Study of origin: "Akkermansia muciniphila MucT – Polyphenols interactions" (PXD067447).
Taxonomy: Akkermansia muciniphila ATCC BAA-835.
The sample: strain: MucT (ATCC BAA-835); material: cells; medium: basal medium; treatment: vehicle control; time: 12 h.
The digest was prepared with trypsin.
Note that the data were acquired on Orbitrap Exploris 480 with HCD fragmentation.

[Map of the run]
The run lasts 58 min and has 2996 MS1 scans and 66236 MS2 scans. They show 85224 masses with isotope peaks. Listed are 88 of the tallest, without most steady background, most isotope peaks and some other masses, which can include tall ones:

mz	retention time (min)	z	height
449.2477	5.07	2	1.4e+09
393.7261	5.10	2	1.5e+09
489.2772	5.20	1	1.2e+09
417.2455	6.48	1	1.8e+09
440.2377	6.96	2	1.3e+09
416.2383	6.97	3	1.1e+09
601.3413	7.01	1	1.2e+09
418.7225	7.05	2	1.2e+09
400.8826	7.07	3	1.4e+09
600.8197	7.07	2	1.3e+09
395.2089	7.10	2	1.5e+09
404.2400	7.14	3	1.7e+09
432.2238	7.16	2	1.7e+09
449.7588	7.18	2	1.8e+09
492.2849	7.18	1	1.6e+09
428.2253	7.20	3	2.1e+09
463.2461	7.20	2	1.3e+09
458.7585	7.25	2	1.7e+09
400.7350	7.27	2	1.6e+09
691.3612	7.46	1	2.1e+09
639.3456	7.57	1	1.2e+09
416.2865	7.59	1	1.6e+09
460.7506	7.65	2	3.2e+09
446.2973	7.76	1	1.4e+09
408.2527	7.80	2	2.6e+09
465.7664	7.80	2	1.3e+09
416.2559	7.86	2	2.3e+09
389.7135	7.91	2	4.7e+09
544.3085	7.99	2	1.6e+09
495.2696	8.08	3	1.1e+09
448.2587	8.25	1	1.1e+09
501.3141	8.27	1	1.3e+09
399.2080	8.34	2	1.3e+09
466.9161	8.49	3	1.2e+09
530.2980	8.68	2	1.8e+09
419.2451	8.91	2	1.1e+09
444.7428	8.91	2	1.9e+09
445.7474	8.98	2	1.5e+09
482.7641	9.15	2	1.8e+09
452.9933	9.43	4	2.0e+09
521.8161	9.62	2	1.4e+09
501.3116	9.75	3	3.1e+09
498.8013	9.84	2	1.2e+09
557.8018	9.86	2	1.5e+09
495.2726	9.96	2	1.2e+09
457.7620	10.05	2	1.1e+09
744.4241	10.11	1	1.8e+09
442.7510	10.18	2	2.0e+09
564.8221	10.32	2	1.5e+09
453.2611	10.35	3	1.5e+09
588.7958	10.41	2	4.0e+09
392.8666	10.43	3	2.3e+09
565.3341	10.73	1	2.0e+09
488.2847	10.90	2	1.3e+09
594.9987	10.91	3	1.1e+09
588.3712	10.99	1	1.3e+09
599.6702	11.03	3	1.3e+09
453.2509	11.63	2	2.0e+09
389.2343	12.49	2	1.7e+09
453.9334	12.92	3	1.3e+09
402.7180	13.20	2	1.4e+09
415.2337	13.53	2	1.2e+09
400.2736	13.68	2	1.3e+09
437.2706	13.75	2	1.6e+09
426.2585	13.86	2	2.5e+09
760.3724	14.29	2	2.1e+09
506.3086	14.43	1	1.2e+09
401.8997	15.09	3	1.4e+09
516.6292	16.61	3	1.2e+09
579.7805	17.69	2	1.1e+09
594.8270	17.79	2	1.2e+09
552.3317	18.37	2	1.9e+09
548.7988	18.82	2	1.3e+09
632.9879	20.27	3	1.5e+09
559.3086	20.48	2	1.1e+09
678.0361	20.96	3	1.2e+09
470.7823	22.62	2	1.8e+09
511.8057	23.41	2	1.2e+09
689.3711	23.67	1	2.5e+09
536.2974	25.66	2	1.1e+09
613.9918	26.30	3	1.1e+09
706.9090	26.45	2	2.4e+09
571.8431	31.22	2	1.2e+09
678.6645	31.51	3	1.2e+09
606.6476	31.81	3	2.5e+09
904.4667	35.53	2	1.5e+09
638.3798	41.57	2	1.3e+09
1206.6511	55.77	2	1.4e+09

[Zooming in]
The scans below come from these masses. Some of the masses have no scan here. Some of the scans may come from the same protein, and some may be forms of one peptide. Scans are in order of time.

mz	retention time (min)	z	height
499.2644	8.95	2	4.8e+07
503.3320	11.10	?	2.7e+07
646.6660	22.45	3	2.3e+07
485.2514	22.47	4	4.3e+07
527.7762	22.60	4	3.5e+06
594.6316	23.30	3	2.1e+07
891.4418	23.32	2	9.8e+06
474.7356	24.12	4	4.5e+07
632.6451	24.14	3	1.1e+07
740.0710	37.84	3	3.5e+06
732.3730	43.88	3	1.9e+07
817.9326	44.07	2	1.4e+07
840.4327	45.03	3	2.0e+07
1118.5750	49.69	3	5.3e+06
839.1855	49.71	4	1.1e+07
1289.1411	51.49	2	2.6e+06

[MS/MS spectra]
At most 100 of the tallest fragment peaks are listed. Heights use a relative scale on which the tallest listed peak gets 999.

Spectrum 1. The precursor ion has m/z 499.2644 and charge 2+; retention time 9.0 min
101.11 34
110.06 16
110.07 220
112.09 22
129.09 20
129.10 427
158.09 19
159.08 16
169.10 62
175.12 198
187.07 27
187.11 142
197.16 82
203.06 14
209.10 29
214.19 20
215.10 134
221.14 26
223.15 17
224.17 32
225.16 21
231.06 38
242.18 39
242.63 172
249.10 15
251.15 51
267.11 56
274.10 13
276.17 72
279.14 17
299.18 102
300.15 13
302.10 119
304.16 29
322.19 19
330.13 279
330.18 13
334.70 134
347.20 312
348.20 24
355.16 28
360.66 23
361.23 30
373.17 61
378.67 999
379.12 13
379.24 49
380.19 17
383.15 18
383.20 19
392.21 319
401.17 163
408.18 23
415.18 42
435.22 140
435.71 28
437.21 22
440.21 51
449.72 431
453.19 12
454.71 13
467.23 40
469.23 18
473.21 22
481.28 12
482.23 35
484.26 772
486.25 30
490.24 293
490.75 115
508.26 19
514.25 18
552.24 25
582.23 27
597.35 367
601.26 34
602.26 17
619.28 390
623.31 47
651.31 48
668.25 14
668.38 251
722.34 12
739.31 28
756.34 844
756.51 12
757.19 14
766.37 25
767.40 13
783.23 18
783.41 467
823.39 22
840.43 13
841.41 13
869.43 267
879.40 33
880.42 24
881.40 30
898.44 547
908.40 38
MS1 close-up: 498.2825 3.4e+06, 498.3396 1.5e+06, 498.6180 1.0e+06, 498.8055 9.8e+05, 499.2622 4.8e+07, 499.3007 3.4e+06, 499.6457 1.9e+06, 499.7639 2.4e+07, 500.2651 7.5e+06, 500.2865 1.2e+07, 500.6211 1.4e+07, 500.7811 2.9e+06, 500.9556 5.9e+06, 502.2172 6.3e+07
Likeliest peptide: KIHEWER
P(correct): 99%
Source protein: Non-specific serine/threonine protein kinase (Amuc_1769, B2UMN1)
Assigned peaks: y(5) 2+ = 378.67, y(5) = 756.34, y(4) = 619.28, y(3) = 490.24, y(6) = 869.43, H immonium = 110.07, y(1) = 175.12, y(6) 2+ = 435.22, p-NH3 2+ = 490.75, b(3) = 379.24, b(2) = 242.18, a(1) = 101.11, b(2)-H2O = 224.17, b(3)-H2O = 361.23, y(2) = 304.16, y(5)-NH3 = 739.31, internal-HEWE = 582.23, R-NH3 immonium = 112.09, b(2)-NH3 = 225.16, a(2) = 214.19, y(1)-NH3 = 158.09, y(4)-NH3 = 602.26, internal-HEW = 453.19
Likely interfering peptide: VDDALHATR, 2+, precursor 499.26. Ions: b(2) = 215.10, y(2) = 276.17, b(3) = 330.13, y(3) = 347.20, b(4) = 401.17, y(4) = 484.26, y(5) = 597.35, b(6) = 651.31, y(6) = 668.38, b(7) = 722.34, y(7) = 783.41, b(8) = 823.39, y(8) = 898.44

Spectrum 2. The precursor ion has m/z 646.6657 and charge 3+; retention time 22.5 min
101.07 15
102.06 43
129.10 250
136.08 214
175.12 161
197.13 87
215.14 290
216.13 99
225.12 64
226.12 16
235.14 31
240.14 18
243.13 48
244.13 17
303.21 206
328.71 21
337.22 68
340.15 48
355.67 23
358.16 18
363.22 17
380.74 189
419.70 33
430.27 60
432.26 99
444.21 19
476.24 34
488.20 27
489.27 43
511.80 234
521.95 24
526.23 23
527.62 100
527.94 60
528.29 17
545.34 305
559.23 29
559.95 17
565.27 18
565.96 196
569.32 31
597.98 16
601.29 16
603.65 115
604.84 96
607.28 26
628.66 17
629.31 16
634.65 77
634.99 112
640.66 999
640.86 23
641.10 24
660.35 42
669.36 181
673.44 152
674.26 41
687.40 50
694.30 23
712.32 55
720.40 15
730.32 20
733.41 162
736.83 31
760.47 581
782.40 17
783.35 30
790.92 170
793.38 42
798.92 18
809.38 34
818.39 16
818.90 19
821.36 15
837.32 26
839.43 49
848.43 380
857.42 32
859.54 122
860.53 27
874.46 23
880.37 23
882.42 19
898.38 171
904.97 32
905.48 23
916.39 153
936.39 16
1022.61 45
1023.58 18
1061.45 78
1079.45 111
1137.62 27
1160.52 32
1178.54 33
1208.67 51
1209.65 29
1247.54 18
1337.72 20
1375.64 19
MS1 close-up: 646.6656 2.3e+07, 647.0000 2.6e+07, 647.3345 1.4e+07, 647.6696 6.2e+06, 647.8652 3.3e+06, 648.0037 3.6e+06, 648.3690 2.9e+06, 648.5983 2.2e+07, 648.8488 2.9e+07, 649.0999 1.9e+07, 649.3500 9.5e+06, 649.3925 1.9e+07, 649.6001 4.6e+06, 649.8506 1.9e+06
Likeliest peptide: ELDDKEADYVSKLEKR
P(correct): 99%
Source protein: Non-specific serine/threonine protein kinase (Amuc_1769, B2UMN1)
Assigned peaks: p-H2O 3+ = 640.66, y(6) = 760.47, y(14) 2+ = 848.43, y(4) = 545.34, a(2) = 215.14, y(8) 2+ = 511.80, Y immonium = 136.08, y(2) = 303.21, y(14) 3+ = 565.96, y(6) 2+ = 380.74, y(11) 2+ = 669.36, b(8)-H2O = 898.38, y(13) 2+ = 790.92, y(12) 2+ = 733.41, y(1) = 175.12, b(8) = 916.39, y(5) = 673.44, y(7) = 859.54, y(15) 3+ = 603.65, b(9) = 1079.45, y(13) 3+ = 527.62, internal-SK = 216.13, y(3) = 432.26, y(10) 2+ = 604.84, b(9)-H2O = 1061.45, y(5) 2+ = 337.22, b(2)-H2O = 225.12, y(7) 2+ = 430.27, b(6)-H2O = 712.32, y(10) = 1208.67, y(14)-H2O 2+ = 839.43, b(2) = 243.13, b(3)-H2O = 340.15, y(8) = 1022.61, a(1) = 102.06, y(11)-H2O 2+ = 660.35, b(14)-H2O 2+ = 809.38, b(10) = 1178.54, y(15) 2+ = 904.97, b(10)-H2O = 1160.52, y(9) 2+ = 569.32, b(7)-H2O = 783.35, internal-DDKE = 488.20, y(9) = 1137.62, y(5)-NH3 2+ = 328.71, b(6) = 730.32, y(11) = 1337.72, internal-DKEA = 444.21, b(14) 2+ 13C = 818.90, b(12)-H2O = 1375.64, b(11)-H2O = 1247.54, b(3) = 358.16, internal-DK = 244.13, y(13)-NH3 2+ = 782.40, b(14) 2+ = 818.39, b(5) = 601.29

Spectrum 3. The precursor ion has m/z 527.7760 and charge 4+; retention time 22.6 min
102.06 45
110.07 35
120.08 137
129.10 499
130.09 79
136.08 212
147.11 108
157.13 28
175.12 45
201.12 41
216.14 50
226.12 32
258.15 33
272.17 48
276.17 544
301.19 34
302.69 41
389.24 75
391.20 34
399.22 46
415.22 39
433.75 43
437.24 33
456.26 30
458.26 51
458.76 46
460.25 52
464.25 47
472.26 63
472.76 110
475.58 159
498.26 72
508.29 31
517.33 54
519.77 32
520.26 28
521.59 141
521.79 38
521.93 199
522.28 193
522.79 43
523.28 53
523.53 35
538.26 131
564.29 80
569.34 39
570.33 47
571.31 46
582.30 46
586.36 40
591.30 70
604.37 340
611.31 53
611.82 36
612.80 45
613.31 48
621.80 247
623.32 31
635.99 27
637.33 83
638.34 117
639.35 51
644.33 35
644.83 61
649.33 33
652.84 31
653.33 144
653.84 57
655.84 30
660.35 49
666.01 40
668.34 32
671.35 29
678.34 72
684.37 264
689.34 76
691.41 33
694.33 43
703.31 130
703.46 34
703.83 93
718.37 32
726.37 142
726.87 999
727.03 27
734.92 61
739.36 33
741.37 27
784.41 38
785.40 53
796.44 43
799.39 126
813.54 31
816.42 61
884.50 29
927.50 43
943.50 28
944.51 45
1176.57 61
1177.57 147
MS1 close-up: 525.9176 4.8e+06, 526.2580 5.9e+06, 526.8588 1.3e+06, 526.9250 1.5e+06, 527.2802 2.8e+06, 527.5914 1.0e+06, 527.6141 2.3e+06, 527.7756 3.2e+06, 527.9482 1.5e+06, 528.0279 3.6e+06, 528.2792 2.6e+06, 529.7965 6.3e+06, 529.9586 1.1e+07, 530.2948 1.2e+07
Likeliest peptide: LGRELDDKEADYVSKLEK
P(correct): 99%
Source protein: Non-specific serine/threonine protein kinase (Amuc_1769, B2UMN1)
Assigned peaks: b(5)-H2O 2+ = 276.17, y(1)-H2O = 129.10, y(5) = 604.37, b(6) = 684.37, b(11) 2+ = 621.80, Y immonium = 136.08, y(12) 3+ = 475.58, b(7) = 799.39, y(1) = 147.11, b(10) 2+ = 564.29, y(1)-NH3 = 130.09, y(3) = 389.24, y(10) 2+ = 591.30, y(4) = 517.33, p-H2O 4+ = 523.28, internal-SKLE = 458.26, b(8) 2+ = 464.25, y(10)-H2O 2+ = 582.30, b(11)-H2O 2+ = 612.80, E immonium = 102.06, b(8) = 927.50, y(7) 2+ = 433.75, b(12)-H2O 2+ = 694.33, y(5) 2+ = 302.69, y(5)-H2O = 586.36, b(5) = 569.34, p-NH3 4+ = 523.53, b(7)-H2O 2+ = 391.20, y(2)-H2O = 258.15, y(11) 3+ = 437.24, b(9)-H2O 2+ = 519.77, b(4) = 456.26, b(9)-NH3 2+ = 520.26
Likely interfering peptide: KPERGEVFVFDTR, 3+, precursor 527.28. Ions: y(1) = 175.12, y(4) = 538.26, y(6) = 784.41, b(7) = 796.44, b(8) = 943.50

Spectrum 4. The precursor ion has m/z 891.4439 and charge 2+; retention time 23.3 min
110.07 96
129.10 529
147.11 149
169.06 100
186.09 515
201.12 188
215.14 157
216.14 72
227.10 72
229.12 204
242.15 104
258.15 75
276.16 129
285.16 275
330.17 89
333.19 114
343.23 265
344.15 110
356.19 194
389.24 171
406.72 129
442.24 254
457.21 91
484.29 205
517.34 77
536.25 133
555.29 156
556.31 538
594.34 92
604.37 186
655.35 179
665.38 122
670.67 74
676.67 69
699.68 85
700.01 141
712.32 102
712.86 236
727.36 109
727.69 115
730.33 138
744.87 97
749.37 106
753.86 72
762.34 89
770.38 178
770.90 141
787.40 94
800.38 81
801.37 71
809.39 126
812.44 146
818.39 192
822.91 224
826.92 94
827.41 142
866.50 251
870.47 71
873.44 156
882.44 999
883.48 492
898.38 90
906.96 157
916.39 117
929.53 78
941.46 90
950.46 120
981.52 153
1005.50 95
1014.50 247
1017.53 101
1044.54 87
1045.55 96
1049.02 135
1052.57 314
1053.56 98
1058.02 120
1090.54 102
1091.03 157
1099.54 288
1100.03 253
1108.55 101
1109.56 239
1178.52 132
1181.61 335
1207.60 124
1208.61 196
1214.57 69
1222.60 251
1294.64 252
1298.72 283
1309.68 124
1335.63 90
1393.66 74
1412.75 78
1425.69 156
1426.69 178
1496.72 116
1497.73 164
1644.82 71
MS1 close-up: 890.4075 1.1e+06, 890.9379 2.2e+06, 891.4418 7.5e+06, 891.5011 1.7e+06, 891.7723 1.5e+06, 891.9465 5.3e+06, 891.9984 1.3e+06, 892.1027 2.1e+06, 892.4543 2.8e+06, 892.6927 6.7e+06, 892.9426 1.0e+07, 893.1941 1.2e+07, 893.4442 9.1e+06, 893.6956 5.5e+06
Compared with scan 2, the neutral mass is about 156.10 Da lighter. The peaks in common include that scan's b(6), b(8), b(10) and b(14) 2+. Moved by the same mass: that scan's y(2) to 147.11 (y(1) here), y(3) to 276.16 (y(2) here), y(4) to 389.24 (y(3) here), y(5) to 517.34 (y(4) here), y(6) to 604.37 (y(5) here).
Likeliest peptide: ELDDKEADYVSKLEK
P(correct): 99%
Source protein: Non-specific serine/threonine protein kinase (Amuc_1769, B2UMN1)
Assigned peaks: p-H2O 2+ = 882.44, y(1)-H2O = 129.10, y(10) = 1181.61, y(9) = 1052.57, y(7) = 866.50, y(12) 2+ = 712.86, b(14) 2+ = 818.39, y(5) = 604.37, y(11) 2+ = 655.35, y(13) 2+ = 770.38, y(3) = 389.24, a(2) = 215.14, y(8) = 981.52, y(1) = 147.11, b(6) = 730.33, b(10) = 1178.52, y(2) = 276.16, b(14)-H2O 2+ = 809.39, y(11) = 1309.68, b(8) = 916.39, internal-LDD = 344.15, b(6)-H2O = 712.32, b(13)-H2O 2+ = 744.87, y(14) 2+ = 826.92, b(8)-H2O = 898.38, a(3) = 330.17, y(4) = 517.34, y(2)-H2O = 258.15, b(12) = 1393.66, b(13) 2+ = 753.86, b(7) = 801.37
Likely interfering peptide: IQKNPALFNSLPPSQK, 2+, precursor 891.50. Ions: b(2) = 242.15, b(4) = 484.29, y(5) = 556.31, y(8) = 870.47, y(9) = 1017.53, y(12) = 1298.72

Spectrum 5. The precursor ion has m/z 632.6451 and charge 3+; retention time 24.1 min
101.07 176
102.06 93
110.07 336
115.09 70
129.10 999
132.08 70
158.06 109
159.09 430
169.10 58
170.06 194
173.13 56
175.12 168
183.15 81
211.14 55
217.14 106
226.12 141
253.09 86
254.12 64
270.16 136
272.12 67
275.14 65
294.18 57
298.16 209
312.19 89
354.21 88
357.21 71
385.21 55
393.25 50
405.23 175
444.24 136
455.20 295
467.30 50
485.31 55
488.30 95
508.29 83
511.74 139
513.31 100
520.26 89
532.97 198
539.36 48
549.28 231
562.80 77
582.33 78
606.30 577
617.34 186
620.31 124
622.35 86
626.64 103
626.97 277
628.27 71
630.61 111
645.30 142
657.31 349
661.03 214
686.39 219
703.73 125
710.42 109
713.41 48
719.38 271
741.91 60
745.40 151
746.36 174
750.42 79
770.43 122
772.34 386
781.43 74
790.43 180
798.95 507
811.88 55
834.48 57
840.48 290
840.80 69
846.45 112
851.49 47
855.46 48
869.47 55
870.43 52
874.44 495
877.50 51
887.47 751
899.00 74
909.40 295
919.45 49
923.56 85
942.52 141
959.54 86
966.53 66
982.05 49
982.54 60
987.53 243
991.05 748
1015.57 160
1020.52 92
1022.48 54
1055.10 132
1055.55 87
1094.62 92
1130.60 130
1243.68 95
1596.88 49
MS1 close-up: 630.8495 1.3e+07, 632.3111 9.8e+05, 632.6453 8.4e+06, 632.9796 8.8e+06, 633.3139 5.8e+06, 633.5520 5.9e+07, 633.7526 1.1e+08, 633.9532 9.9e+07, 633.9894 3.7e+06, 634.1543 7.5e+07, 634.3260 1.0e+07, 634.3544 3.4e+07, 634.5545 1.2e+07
Likeliest peptide: RFAIEQEIHDHDMVR
P(correct): 99%
Source protein: Non-specific serine/threonine protein kinase (Amuc_1769, B2UMN1)
Assigned peaks: b(7) = 874.44, y(6) = 772.34, y(5) = 657.31, H immonium = 110.07, y(7) 2+ = 455.20, y(7) = 909.40, p-NH3 3+ = 626.97, b(8) = 987.53, b(5) = 617.34, Q immonium = 101.07, y(3) = 405.23, b(12) 2+ = 746.36, y(1) = 175.12, b(6) = 745.40, y(8) 2+ = 511.74, b(10) 2+ = 620.31, a(7) = 846.45, p-H2O 3+ = 626.64, b(4) = 488.30, E immonium = 102.06, y(4) = 520.26, b(9) 2+ = 562.80, b(13) 2+ = 811.88, y(8) = 1022.48
Likely interfering peptide: WKDSQPLTVKPSSLPQKLDKPALGPNYR, 5+, precursor 633.55. Ions: y(4) = 549.28, y(5) = 606.30, b(5) = 645.30, y(6) = 719.38, y(7) = 790.43, y(8) = 887.47, y(9) = 1015.57, b(9) = 1055.55, y(10) = 1130.60, y(11) = 1243.68, y(14) = 1596.88

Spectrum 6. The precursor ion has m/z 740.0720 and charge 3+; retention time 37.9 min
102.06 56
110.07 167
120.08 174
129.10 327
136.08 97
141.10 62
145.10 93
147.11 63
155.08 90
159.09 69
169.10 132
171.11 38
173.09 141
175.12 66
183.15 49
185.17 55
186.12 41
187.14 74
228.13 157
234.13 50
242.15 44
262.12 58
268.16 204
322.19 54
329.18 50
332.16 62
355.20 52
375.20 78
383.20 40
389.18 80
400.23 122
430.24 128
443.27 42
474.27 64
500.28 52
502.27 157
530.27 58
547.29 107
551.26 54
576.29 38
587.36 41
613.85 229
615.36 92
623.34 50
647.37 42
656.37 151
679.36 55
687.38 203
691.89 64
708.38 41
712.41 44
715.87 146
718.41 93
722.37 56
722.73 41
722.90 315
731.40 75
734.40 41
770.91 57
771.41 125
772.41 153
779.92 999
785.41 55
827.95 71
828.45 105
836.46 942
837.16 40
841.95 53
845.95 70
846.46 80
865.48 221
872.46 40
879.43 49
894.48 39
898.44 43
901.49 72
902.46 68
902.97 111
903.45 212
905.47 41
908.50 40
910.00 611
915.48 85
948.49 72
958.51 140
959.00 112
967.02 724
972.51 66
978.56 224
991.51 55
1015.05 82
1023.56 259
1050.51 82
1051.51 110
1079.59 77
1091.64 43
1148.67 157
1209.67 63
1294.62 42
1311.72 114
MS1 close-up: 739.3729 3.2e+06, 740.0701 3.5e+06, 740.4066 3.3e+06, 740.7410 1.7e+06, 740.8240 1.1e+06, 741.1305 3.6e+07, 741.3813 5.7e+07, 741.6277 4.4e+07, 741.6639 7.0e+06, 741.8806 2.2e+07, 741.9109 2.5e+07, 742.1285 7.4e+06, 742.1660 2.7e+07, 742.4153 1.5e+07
Likeliest peptide: ATLNFLNAFPEEIRLRGEK
P(correct): 99%
Source protein: Non-specific serine/threonine protein kinase (Amuc_1769, B2UMN1)
Assigned peaks: y(13) 2+ = 779.92, y(14) 2+ = 836.46, y(16) 2+ = 967.02, y(15) 2+ = 910.00, y(1)-H2O = 129.10, y(12) 2+ = 722.90, y(17) 2+ = 1023.56, y(10) 2+ = 613.85, b(15) 2+ = 865.48, b(3)-H2O = 268.16, y(11) 2+ = 687.38, F immonium = 120.08, internal-LN = 228.13, b(2) = 173.09, y(16)-NH3 2+ = 958.51, y(13)-NH3 2+ = 771.41, b(4) = 400.23, b(5) = 547.29, a(2) = 145.10, b(2)-H2O = 155.08, y(17)-NH3 2+ = 1015.05, internal-LNF = 375.20, y(15)-NH3 2+ = 901.49, y(14)-NH3 2+ = 827.95, y(1) = 147.11, y(10)-NH3 = 1209.67, internal-NF = 262.12, y(13)-H2O 2+ = 770.91, E immonium = 102.06, internal-NF-CO = 234.13, internal-TLN = 329.18, p-NH3 3+ = 734.40, b(4)-NH3 = 383.20

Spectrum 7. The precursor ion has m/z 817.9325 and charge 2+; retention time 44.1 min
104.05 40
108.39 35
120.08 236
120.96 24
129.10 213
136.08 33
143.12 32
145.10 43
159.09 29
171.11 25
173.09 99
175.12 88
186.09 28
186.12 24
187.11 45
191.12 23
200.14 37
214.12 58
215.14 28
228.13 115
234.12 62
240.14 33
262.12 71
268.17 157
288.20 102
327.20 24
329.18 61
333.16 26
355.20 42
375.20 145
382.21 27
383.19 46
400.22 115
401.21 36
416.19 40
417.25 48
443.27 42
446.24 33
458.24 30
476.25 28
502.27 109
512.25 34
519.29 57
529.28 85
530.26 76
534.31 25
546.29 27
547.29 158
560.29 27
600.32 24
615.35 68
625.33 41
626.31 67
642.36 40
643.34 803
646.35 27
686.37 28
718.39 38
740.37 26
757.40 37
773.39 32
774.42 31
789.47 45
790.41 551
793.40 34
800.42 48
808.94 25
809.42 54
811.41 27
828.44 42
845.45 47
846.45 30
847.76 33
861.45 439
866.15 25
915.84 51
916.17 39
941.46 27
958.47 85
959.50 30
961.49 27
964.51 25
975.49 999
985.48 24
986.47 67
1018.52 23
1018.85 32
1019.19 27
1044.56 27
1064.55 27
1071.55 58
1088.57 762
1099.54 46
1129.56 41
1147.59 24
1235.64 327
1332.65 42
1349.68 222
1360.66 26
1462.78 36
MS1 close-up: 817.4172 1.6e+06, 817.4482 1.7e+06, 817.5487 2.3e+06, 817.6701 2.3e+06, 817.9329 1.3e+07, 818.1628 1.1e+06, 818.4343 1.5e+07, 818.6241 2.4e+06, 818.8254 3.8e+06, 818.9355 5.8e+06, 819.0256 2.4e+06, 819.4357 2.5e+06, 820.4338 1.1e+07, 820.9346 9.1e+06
Compared with scan 6, this peptide measures about 583.34 Da lighter. Shared peaks include scan 6's b(2), b(4) and b(5).
Likeliest peptide: ATLNFLNAFPEEIR
P(correct): 99%
Source protein: Non-specific serine/threonine protein kinase (Amuc_1769, B2UMN1)
Assigned peaks: y(8) = 975.49, y(5) = 643.34, y(9) = 1088.57, y(6) = 790.41, y(7) = 861.45, y(10) = 1235.64, F immonium = 120.08, y(11) = 1349.68, b(5) = 547.29, b(3)-H2O = 268.17, internal-LNF = 375.20, b(4) = 400.22, internal-LN = 228.13, y(2) = 288.20, b(2) = 173.09, y(1) = 175.12, b(5)-H2O = 529.28, y(8)-NH3 = 958.47, b(5)-NH3 = 530.26, internal-NF = 262.12, y(5)-NH3 = 626.31, internal-NF-CO = 234.12, internal-TLN = 329.18, b(10)-H2O = 1071.55, a(5) = 519.29, p-NH3 2+ = 809.42, y(3) = 417.25, b(8) = 845.45, b(4)-NH3 = 383.19, a(2) = 145.10, y(11)-NH3 = 1332.65, y(5)-H2O = 625.33, b(6)-H2O = 642.36, internal-LN-CO = 200.14, internal-FLNA = 446.24, y(6)-NH3 = 773.39, b(7) = 774.42, internal-TL = 215.14, internal-NA = 186.09, internal-TLNF = 476.25, y(4) = 546.29, b(4)-H2O = 382.21, internal-NAF = 333.16

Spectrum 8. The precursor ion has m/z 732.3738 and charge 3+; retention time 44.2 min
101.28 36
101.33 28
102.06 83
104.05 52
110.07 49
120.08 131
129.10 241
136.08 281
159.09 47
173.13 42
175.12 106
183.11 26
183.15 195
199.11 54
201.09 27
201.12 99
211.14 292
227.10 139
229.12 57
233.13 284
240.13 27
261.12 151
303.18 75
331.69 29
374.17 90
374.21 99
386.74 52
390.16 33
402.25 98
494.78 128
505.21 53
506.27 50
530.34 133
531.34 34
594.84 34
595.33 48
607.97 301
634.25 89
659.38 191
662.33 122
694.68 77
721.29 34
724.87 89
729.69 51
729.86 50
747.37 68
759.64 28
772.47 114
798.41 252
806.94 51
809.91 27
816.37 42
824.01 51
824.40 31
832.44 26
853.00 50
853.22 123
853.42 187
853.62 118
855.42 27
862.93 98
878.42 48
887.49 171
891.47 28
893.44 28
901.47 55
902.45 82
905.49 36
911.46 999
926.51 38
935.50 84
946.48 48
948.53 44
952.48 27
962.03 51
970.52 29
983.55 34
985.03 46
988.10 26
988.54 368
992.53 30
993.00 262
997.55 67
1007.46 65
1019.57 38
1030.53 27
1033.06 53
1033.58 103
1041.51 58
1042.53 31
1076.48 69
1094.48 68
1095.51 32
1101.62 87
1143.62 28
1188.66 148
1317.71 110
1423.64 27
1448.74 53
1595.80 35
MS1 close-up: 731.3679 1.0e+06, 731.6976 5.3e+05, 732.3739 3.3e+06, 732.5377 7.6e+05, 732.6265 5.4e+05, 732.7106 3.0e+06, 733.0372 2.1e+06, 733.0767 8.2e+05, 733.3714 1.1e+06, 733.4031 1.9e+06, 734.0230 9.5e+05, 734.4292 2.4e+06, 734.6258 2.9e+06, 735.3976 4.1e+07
Likeliest peptide: LPYPEFMESITDLEKVQR
P(correct): 99%
Source protein: Non-specific serine/threonine protein kinase (Amuc_1769, B2UMN1)
Assigned peaks: y(15) 2+ = 911.46, y(8) = 988.54, y(15) 3+ = 607.97, b(2) = 211.14, internal-PY-CO = 233.13, Y immonium = 136.08, y(16) 2+ = 993.00, y(13) 2+ = 798.41, a(2) = 183.15, y(5) = 659.38, y(7) = 887.49, internal-PY = 261.12, y(10) = 1188.66, internal-PE = 227.10, y(4) = 530.34, F immonium = 120.08, y(8) 2+ = 494.78, y(16) 3+ = 662.33, y(6) = 772.47, y(11) = 1317.71, y(1) = 175.12, internal-SI = 201.12, b(3) = 374.21, y(14) 2+ = 862.93, y(3) = 402.25, internal-PEFME = 634.25, y(12) 2+ = 724.87, y(9) = 1101.62, E immonium = 102.06, y(15)-H2O 2+ = 902.45, y(2) = 303.18, b(9)-H2O = 1076.48, b(9) = 1094.48, b(6) = 747.37, b(8) = 1007.46, y(17) 2+ = 1041.51, internal-DL = 229.12, internal-PE-CO = 199.11, y(12) = 1448.74, internal-PEFM = 505.21, M immonium = 104.05, y(6) 2+ = 386.74, b(7) = 878.42, internal-SI-CO = 173.13, y(13) = 1595.80, internal-PEFMES = 721.29, y(10) 2+ = 594.84, internal-YPE = 390.16, y(8)-H2O = 970.52, b(12) = 1423.64, internal-SI-H2O = 183.11

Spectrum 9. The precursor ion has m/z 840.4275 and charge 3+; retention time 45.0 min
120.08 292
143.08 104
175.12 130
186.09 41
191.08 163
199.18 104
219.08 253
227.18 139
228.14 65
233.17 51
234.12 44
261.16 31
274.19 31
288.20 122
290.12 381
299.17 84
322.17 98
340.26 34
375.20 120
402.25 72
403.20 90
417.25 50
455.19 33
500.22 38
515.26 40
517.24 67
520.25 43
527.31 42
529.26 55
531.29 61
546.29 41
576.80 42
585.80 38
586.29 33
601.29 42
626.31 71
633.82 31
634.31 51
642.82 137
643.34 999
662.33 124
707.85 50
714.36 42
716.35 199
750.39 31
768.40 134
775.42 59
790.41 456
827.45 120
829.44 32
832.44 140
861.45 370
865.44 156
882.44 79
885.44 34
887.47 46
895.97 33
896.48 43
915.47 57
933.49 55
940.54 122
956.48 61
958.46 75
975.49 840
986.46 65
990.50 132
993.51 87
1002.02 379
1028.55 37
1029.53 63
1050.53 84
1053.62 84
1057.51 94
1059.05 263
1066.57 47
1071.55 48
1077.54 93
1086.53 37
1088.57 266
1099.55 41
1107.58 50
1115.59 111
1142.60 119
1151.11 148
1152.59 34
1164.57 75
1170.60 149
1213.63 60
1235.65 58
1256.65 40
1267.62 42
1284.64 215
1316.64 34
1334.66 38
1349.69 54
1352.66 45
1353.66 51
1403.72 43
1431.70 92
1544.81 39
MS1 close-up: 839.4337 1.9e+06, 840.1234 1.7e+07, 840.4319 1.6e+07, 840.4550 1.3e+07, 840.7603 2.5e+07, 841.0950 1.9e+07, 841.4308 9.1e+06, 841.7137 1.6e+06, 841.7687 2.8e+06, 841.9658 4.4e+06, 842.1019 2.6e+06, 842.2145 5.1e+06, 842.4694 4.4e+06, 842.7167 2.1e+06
Compared with scan 7, the neutral mass is about 884.41 Da heavier. Recurring here: scan 7's y(4), y(5), y(6), y(7), y(8), y(9), y(10) and y(11). Shifted by that mass: scan 7's b(2) to 1057.51 (b(10) here), b(4) to 1284.64 (b(12) here), b(5) to 1431.70 (b(13) here).
Likeliest peptide: SMALNPDRATLNFLNAFPEEIR
P(correct): 99%
Source protein: Non-specific serine/threonine protein kinase (Amuc_1769, B2UMN1)
Assigned peaks: y(5) = 643.34, y(8) = 975.49, y(6) = 790.41, b(3) = 290.12, y(17) 2+ = 1002.02, y(7) = 861.45, F immonium = 120.08, y(9) = 1088.57, y(18) 2+ = 1059.05, b(2) = 219.08, b(12) = 1284.64, b(13) 2+ = 716.35, a(2) = 191.08, b(16) 2+ = 865.44, b(11) = 1170.60, y(20) 2+ = 1151.11, b(12) 2+ = 642.82, y(1) = 175.12, y(2) = 288.20, a(4) = 375.20, y(20)-NH3 2+ = 1142.60, y(19) 2+ = 1115.59, y(5) 2+ = 322.17, b(10) = 1057.51, b(13) = 1431.70, b(4) = 403.20, y(17)-NH3 2+ = 993.51, internal-ALN = 299.17, y(18)-NH3 2+ = 1050.53, y(8)-NH3 = 958.46, b(21)-NH3 2+ = 1164.57, y(5)-NH3 = 626.31, b(5) = 517.24, internal-LN = 228.14, y(10) = 1235.65, b(10) 2+ = 529.26, y(11) = 1349.69, internal-FL-CO = 233.17, b(12)-NH3 2+ = 634.31, b(13)-NH3 2+ = 707.85, y(3) = 417.25, y(9)-NH3 = 1071.55, y(15)-NH3 2+ = 887.47, b(10)-H2O 2+ = 520.25, b(11)-H2O 2+ = 576.80, b(12)-NH3 = 1267.62, y(4) = 546.29, internal-NA = 186.09, a(12) = 1256.65, b(14) = 1544.81, b(5)-NH3 = 500.22, b(11) 2+ = 585.80, b(11)-H2O = 1152.59, y(15) 2+ = 895.97, internal-FL = 261.16, b(12)-H2O 2+ = 633.82
Likely interfering peptide: ILLTEQEILLSTSSGTGLMEGAVR, 3+, precursor 840.12. Ions: b(2) = 227.18, y(2) = 274.19, b(3) = 340.26, y(4) = 402.25, y(5) = 531.29, y(6) = 662.33, y(7) = 775.42, b(7) = 827.45, y(8) = 832.44, b(8) = 940.54, y(10) = 990.50, b(9) = 1053.62, y(11) = 1077.54

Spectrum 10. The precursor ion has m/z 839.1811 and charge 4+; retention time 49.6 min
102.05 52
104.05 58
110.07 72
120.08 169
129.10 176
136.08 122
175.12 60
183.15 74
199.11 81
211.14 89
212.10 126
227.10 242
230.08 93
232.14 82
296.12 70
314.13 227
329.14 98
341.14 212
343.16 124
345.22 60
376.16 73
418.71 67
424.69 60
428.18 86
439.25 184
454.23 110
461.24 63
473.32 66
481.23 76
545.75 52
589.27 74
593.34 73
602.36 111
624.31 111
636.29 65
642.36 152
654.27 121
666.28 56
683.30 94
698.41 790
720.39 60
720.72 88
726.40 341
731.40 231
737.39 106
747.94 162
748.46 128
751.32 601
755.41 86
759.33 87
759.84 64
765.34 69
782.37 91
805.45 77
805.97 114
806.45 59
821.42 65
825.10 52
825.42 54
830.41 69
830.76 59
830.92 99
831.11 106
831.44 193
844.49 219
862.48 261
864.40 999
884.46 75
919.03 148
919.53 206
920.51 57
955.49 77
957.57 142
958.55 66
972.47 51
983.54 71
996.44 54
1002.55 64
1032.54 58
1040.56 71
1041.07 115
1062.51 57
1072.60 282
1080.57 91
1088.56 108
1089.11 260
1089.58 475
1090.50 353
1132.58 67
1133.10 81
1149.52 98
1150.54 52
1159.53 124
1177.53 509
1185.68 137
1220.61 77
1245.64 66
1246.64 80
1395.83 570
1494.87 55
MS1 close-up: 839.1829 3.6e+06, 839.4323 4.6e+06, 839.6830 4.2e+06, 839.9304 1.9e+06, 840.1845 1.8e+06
Likeliest peptide: MYRGQDLPESPNELNDVPLLDILEEKLGR
P(correct): 99%
Source protein: Non-specific serine/threonine protein kinase (Amuc_1769, B2UMN1)
Assigned peaks: b(7) = 864.40, y(12) 2+ = 698.41, b(6) = 751.32, y(12) = 1395.83, b(10) = 1177.53, b(9) = 1090.50, y(19) 3+ = 726.40, y(9) = 1072.60, y(15) 2+ = 862.48, y(19) 2+ = 1089.11, internal-PE = 227.10, y(6) = 731.40, internal-PES = 314.13, y(7) = 844.49, internal-PNE = 341.14, y(16) 2+ 13C = 919.53, internal-PLLD = 439.25, y(13) 2+ = 747.94, y(16) 2+ = 919.03, y(8) = 957.57, y(10) = 1185.68, internal-PN = 212.10, internal-LND = 343.16, b(10)-H2O = 1159.53, Y immonium = 136.08, internal-PESPNE = 654.27, y(18) 2+ 13C = 1041.07, y(5) = 602.36, internal-NDV = 329.14, internal-PNELND = 683.30, internal-ND = 230.08, y(19)-NH3 2+ = 1080.57, internal-LP = 211.14, b(13) 2+ = 759.33, internal-ESPN = 428.18, y(20) 3+ = 755.41, y(2) = 232.14, internal-PE-CO = 199.11, y(14) 2+ = 805.45, b(8) 2+ = 481.23, internal-LP-CO = 183.15, b(10) 2+ = 589.27, y(10) 2+ = 593.34, b(6) 2+ = 376.16, y(17) 2+ = 983.54, y(18) 2+ = 1040.56, internal-PES-H2O = 296.12, y(4) = 473.32, y(22) 2+ = 1245.64, b(5) = 636.29, y(3) = 345.22, y(1) = 175.12, y(22) 3+ = 830.76, M immonium = 104.05, y(13) = 1494.87, E immonium = 102.05, b(9) 2+ = 545.75

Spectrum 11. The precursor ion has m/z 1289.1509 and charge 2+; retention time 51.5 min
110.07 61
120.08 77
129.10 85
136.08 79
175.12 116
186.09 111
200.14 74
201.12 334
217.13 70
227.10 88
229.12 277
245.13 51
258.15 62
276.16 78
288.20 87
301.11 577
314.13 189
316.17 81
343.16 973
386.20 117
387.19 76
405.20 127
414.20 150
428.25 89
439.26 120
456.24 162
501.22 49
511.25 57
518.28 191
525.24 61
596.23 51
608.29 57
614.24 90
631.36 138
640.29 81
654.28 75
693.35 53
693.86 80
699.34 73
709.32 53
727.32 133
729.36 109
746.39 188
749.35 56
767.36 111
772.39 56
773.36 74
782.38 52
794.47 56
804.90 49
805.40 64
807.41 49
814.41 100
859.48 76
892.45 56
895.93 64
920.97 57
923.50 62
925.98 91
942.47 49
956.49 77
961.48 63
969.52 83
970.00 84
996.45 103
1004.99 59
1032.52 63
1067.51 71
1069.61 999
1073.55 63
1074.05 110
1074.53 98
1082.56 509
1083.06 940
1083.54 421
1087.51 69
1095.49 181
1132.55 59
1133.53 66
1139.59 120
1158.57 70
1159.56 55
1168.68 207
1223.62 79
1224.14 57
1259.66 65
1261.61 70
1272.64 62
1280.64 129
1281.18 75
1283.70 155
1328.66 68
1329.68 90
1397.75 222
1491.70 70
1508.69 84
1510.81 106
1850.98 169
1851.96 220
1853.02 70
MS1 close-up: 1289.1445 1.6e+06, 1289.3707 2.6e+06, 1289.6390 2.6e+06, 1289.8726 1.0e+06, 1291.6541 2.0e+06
Likeliest peptide: GQDLPESPNELNDVPLLDILEEK
P(correct): 99%
Source protein: Non-specific serine/threonine protein kinase (Amuc_1769, B2UMN1)
Assigned peaks: y(9) = 1069.61, internal-LND = 343.16, b(3) = 301.11, y(19) 2+ = 1082.56, y(12) = 1397.75, y(10) = 1168.68, y(4) = 518.28, internal-PES = 314.13, y(6) = 746.39, y(16) = 1850.98, y(11) = 1283.70, b(4) = 414.20, y(5) = 631.36, b(7) = 727.32, p-NH3 2+ = 1280.64, y(3) = 405.20, internal-PLLD = 439.26, a(4) = 386.20, b(2) = 186.09, y(19)-NH3 2+ = 1074.05, y(6)-NH3 = 729.36, y(16) 2+ = 925.98, y(1)-H2O = 129.10, b(14) = 1508.69, y(17) 2+ = 969.52, b(6) = 640.29, y(2) = 276.16, y(3)-H2O = 387.19, y(7) = 859.48, y(19)-H2O 2+ = 1073.55, y(2)-H2O = 258.15, b(5) = 511.25, b(7)-H2O = 709.32

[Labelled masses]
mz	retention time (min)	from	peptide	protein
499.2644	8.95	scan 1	KIHEWER	Non-specific serine/threonine protein kinase (B2UMN1)
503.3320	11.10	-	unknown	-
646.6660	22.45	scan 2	ELDDKEADYVSKLEKR	Non-specific serine/threonine protein kinase (B2UMN1)
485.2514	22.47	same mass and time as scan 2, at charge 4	ELDDKEADYVSKLEKR	Non-specific serine/threonine protein kinase (B2UMN1)
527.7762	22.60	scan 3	LGRELDDKEADYVSKLEK	Non-specific serine/threonine protein kinase (B2UMN1)
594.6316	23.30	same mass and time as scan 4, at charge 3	ELDDKEADYVSKLEK	Non-specific serine/threonine protein kinase (B2UMN1)
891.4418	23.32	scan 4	ELDDKEADYVSKLEK	Non-specific serine/threonine protein kinase (B2UMN1)
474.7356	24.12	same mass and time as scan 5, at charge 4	RFAIEQEIHDHDMVR	Non-specific serine/threonine protein kinase (B2UMN1)
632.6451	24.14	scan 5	RFAIEQEIHDHDMVR	Non-specific serine/threonine protein kinase (B2UMN1)
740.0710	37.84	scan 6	ATLNFLNAFPEEIRLRGEK	Non-specific serine/threonine protein kinase (B2UMN1)
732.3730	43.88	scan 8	LPYPEFMESITDLEKVQR	Non-specific serine/threonine protein kinase (B2UMN1)
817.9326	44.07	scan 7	ATLNFLNAFPEEIR	Non-specific serine/threonine protein kinase (B2UMN1)
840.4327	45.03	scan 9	SMALNPDRATLNFLNAFPEEIR	Non-specific serine/threonine protein kinase (B2UMN1)
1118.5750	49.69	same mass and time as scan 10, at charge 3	MYRGQDLPESPNELNDVPLLDILEEKLGR	Non-specific serine/threonine protein kinase (B2UMN1)
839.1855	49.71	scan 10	MYRGQDLPESPNELNDVPLLDILEEKLGR	Non-specific serine/threonine protein kinase (B2UMN1)
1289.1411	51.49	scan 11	GQDLPESPNELNDVPLLDILEEK	Non-specific serine/threonine protein kinase (B2UMN1)

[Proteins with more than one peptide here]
- Scans 1, 2, 3, 4, 5, 6, 7, 8, 9, 10 and 11: 11 peptides of Non-specific serine/threonine protein kinase (Amuc_1769, B2UMN1). These scans cover residues 2-28, 91-135, 138-152 and 191-215 of its 1171 residues.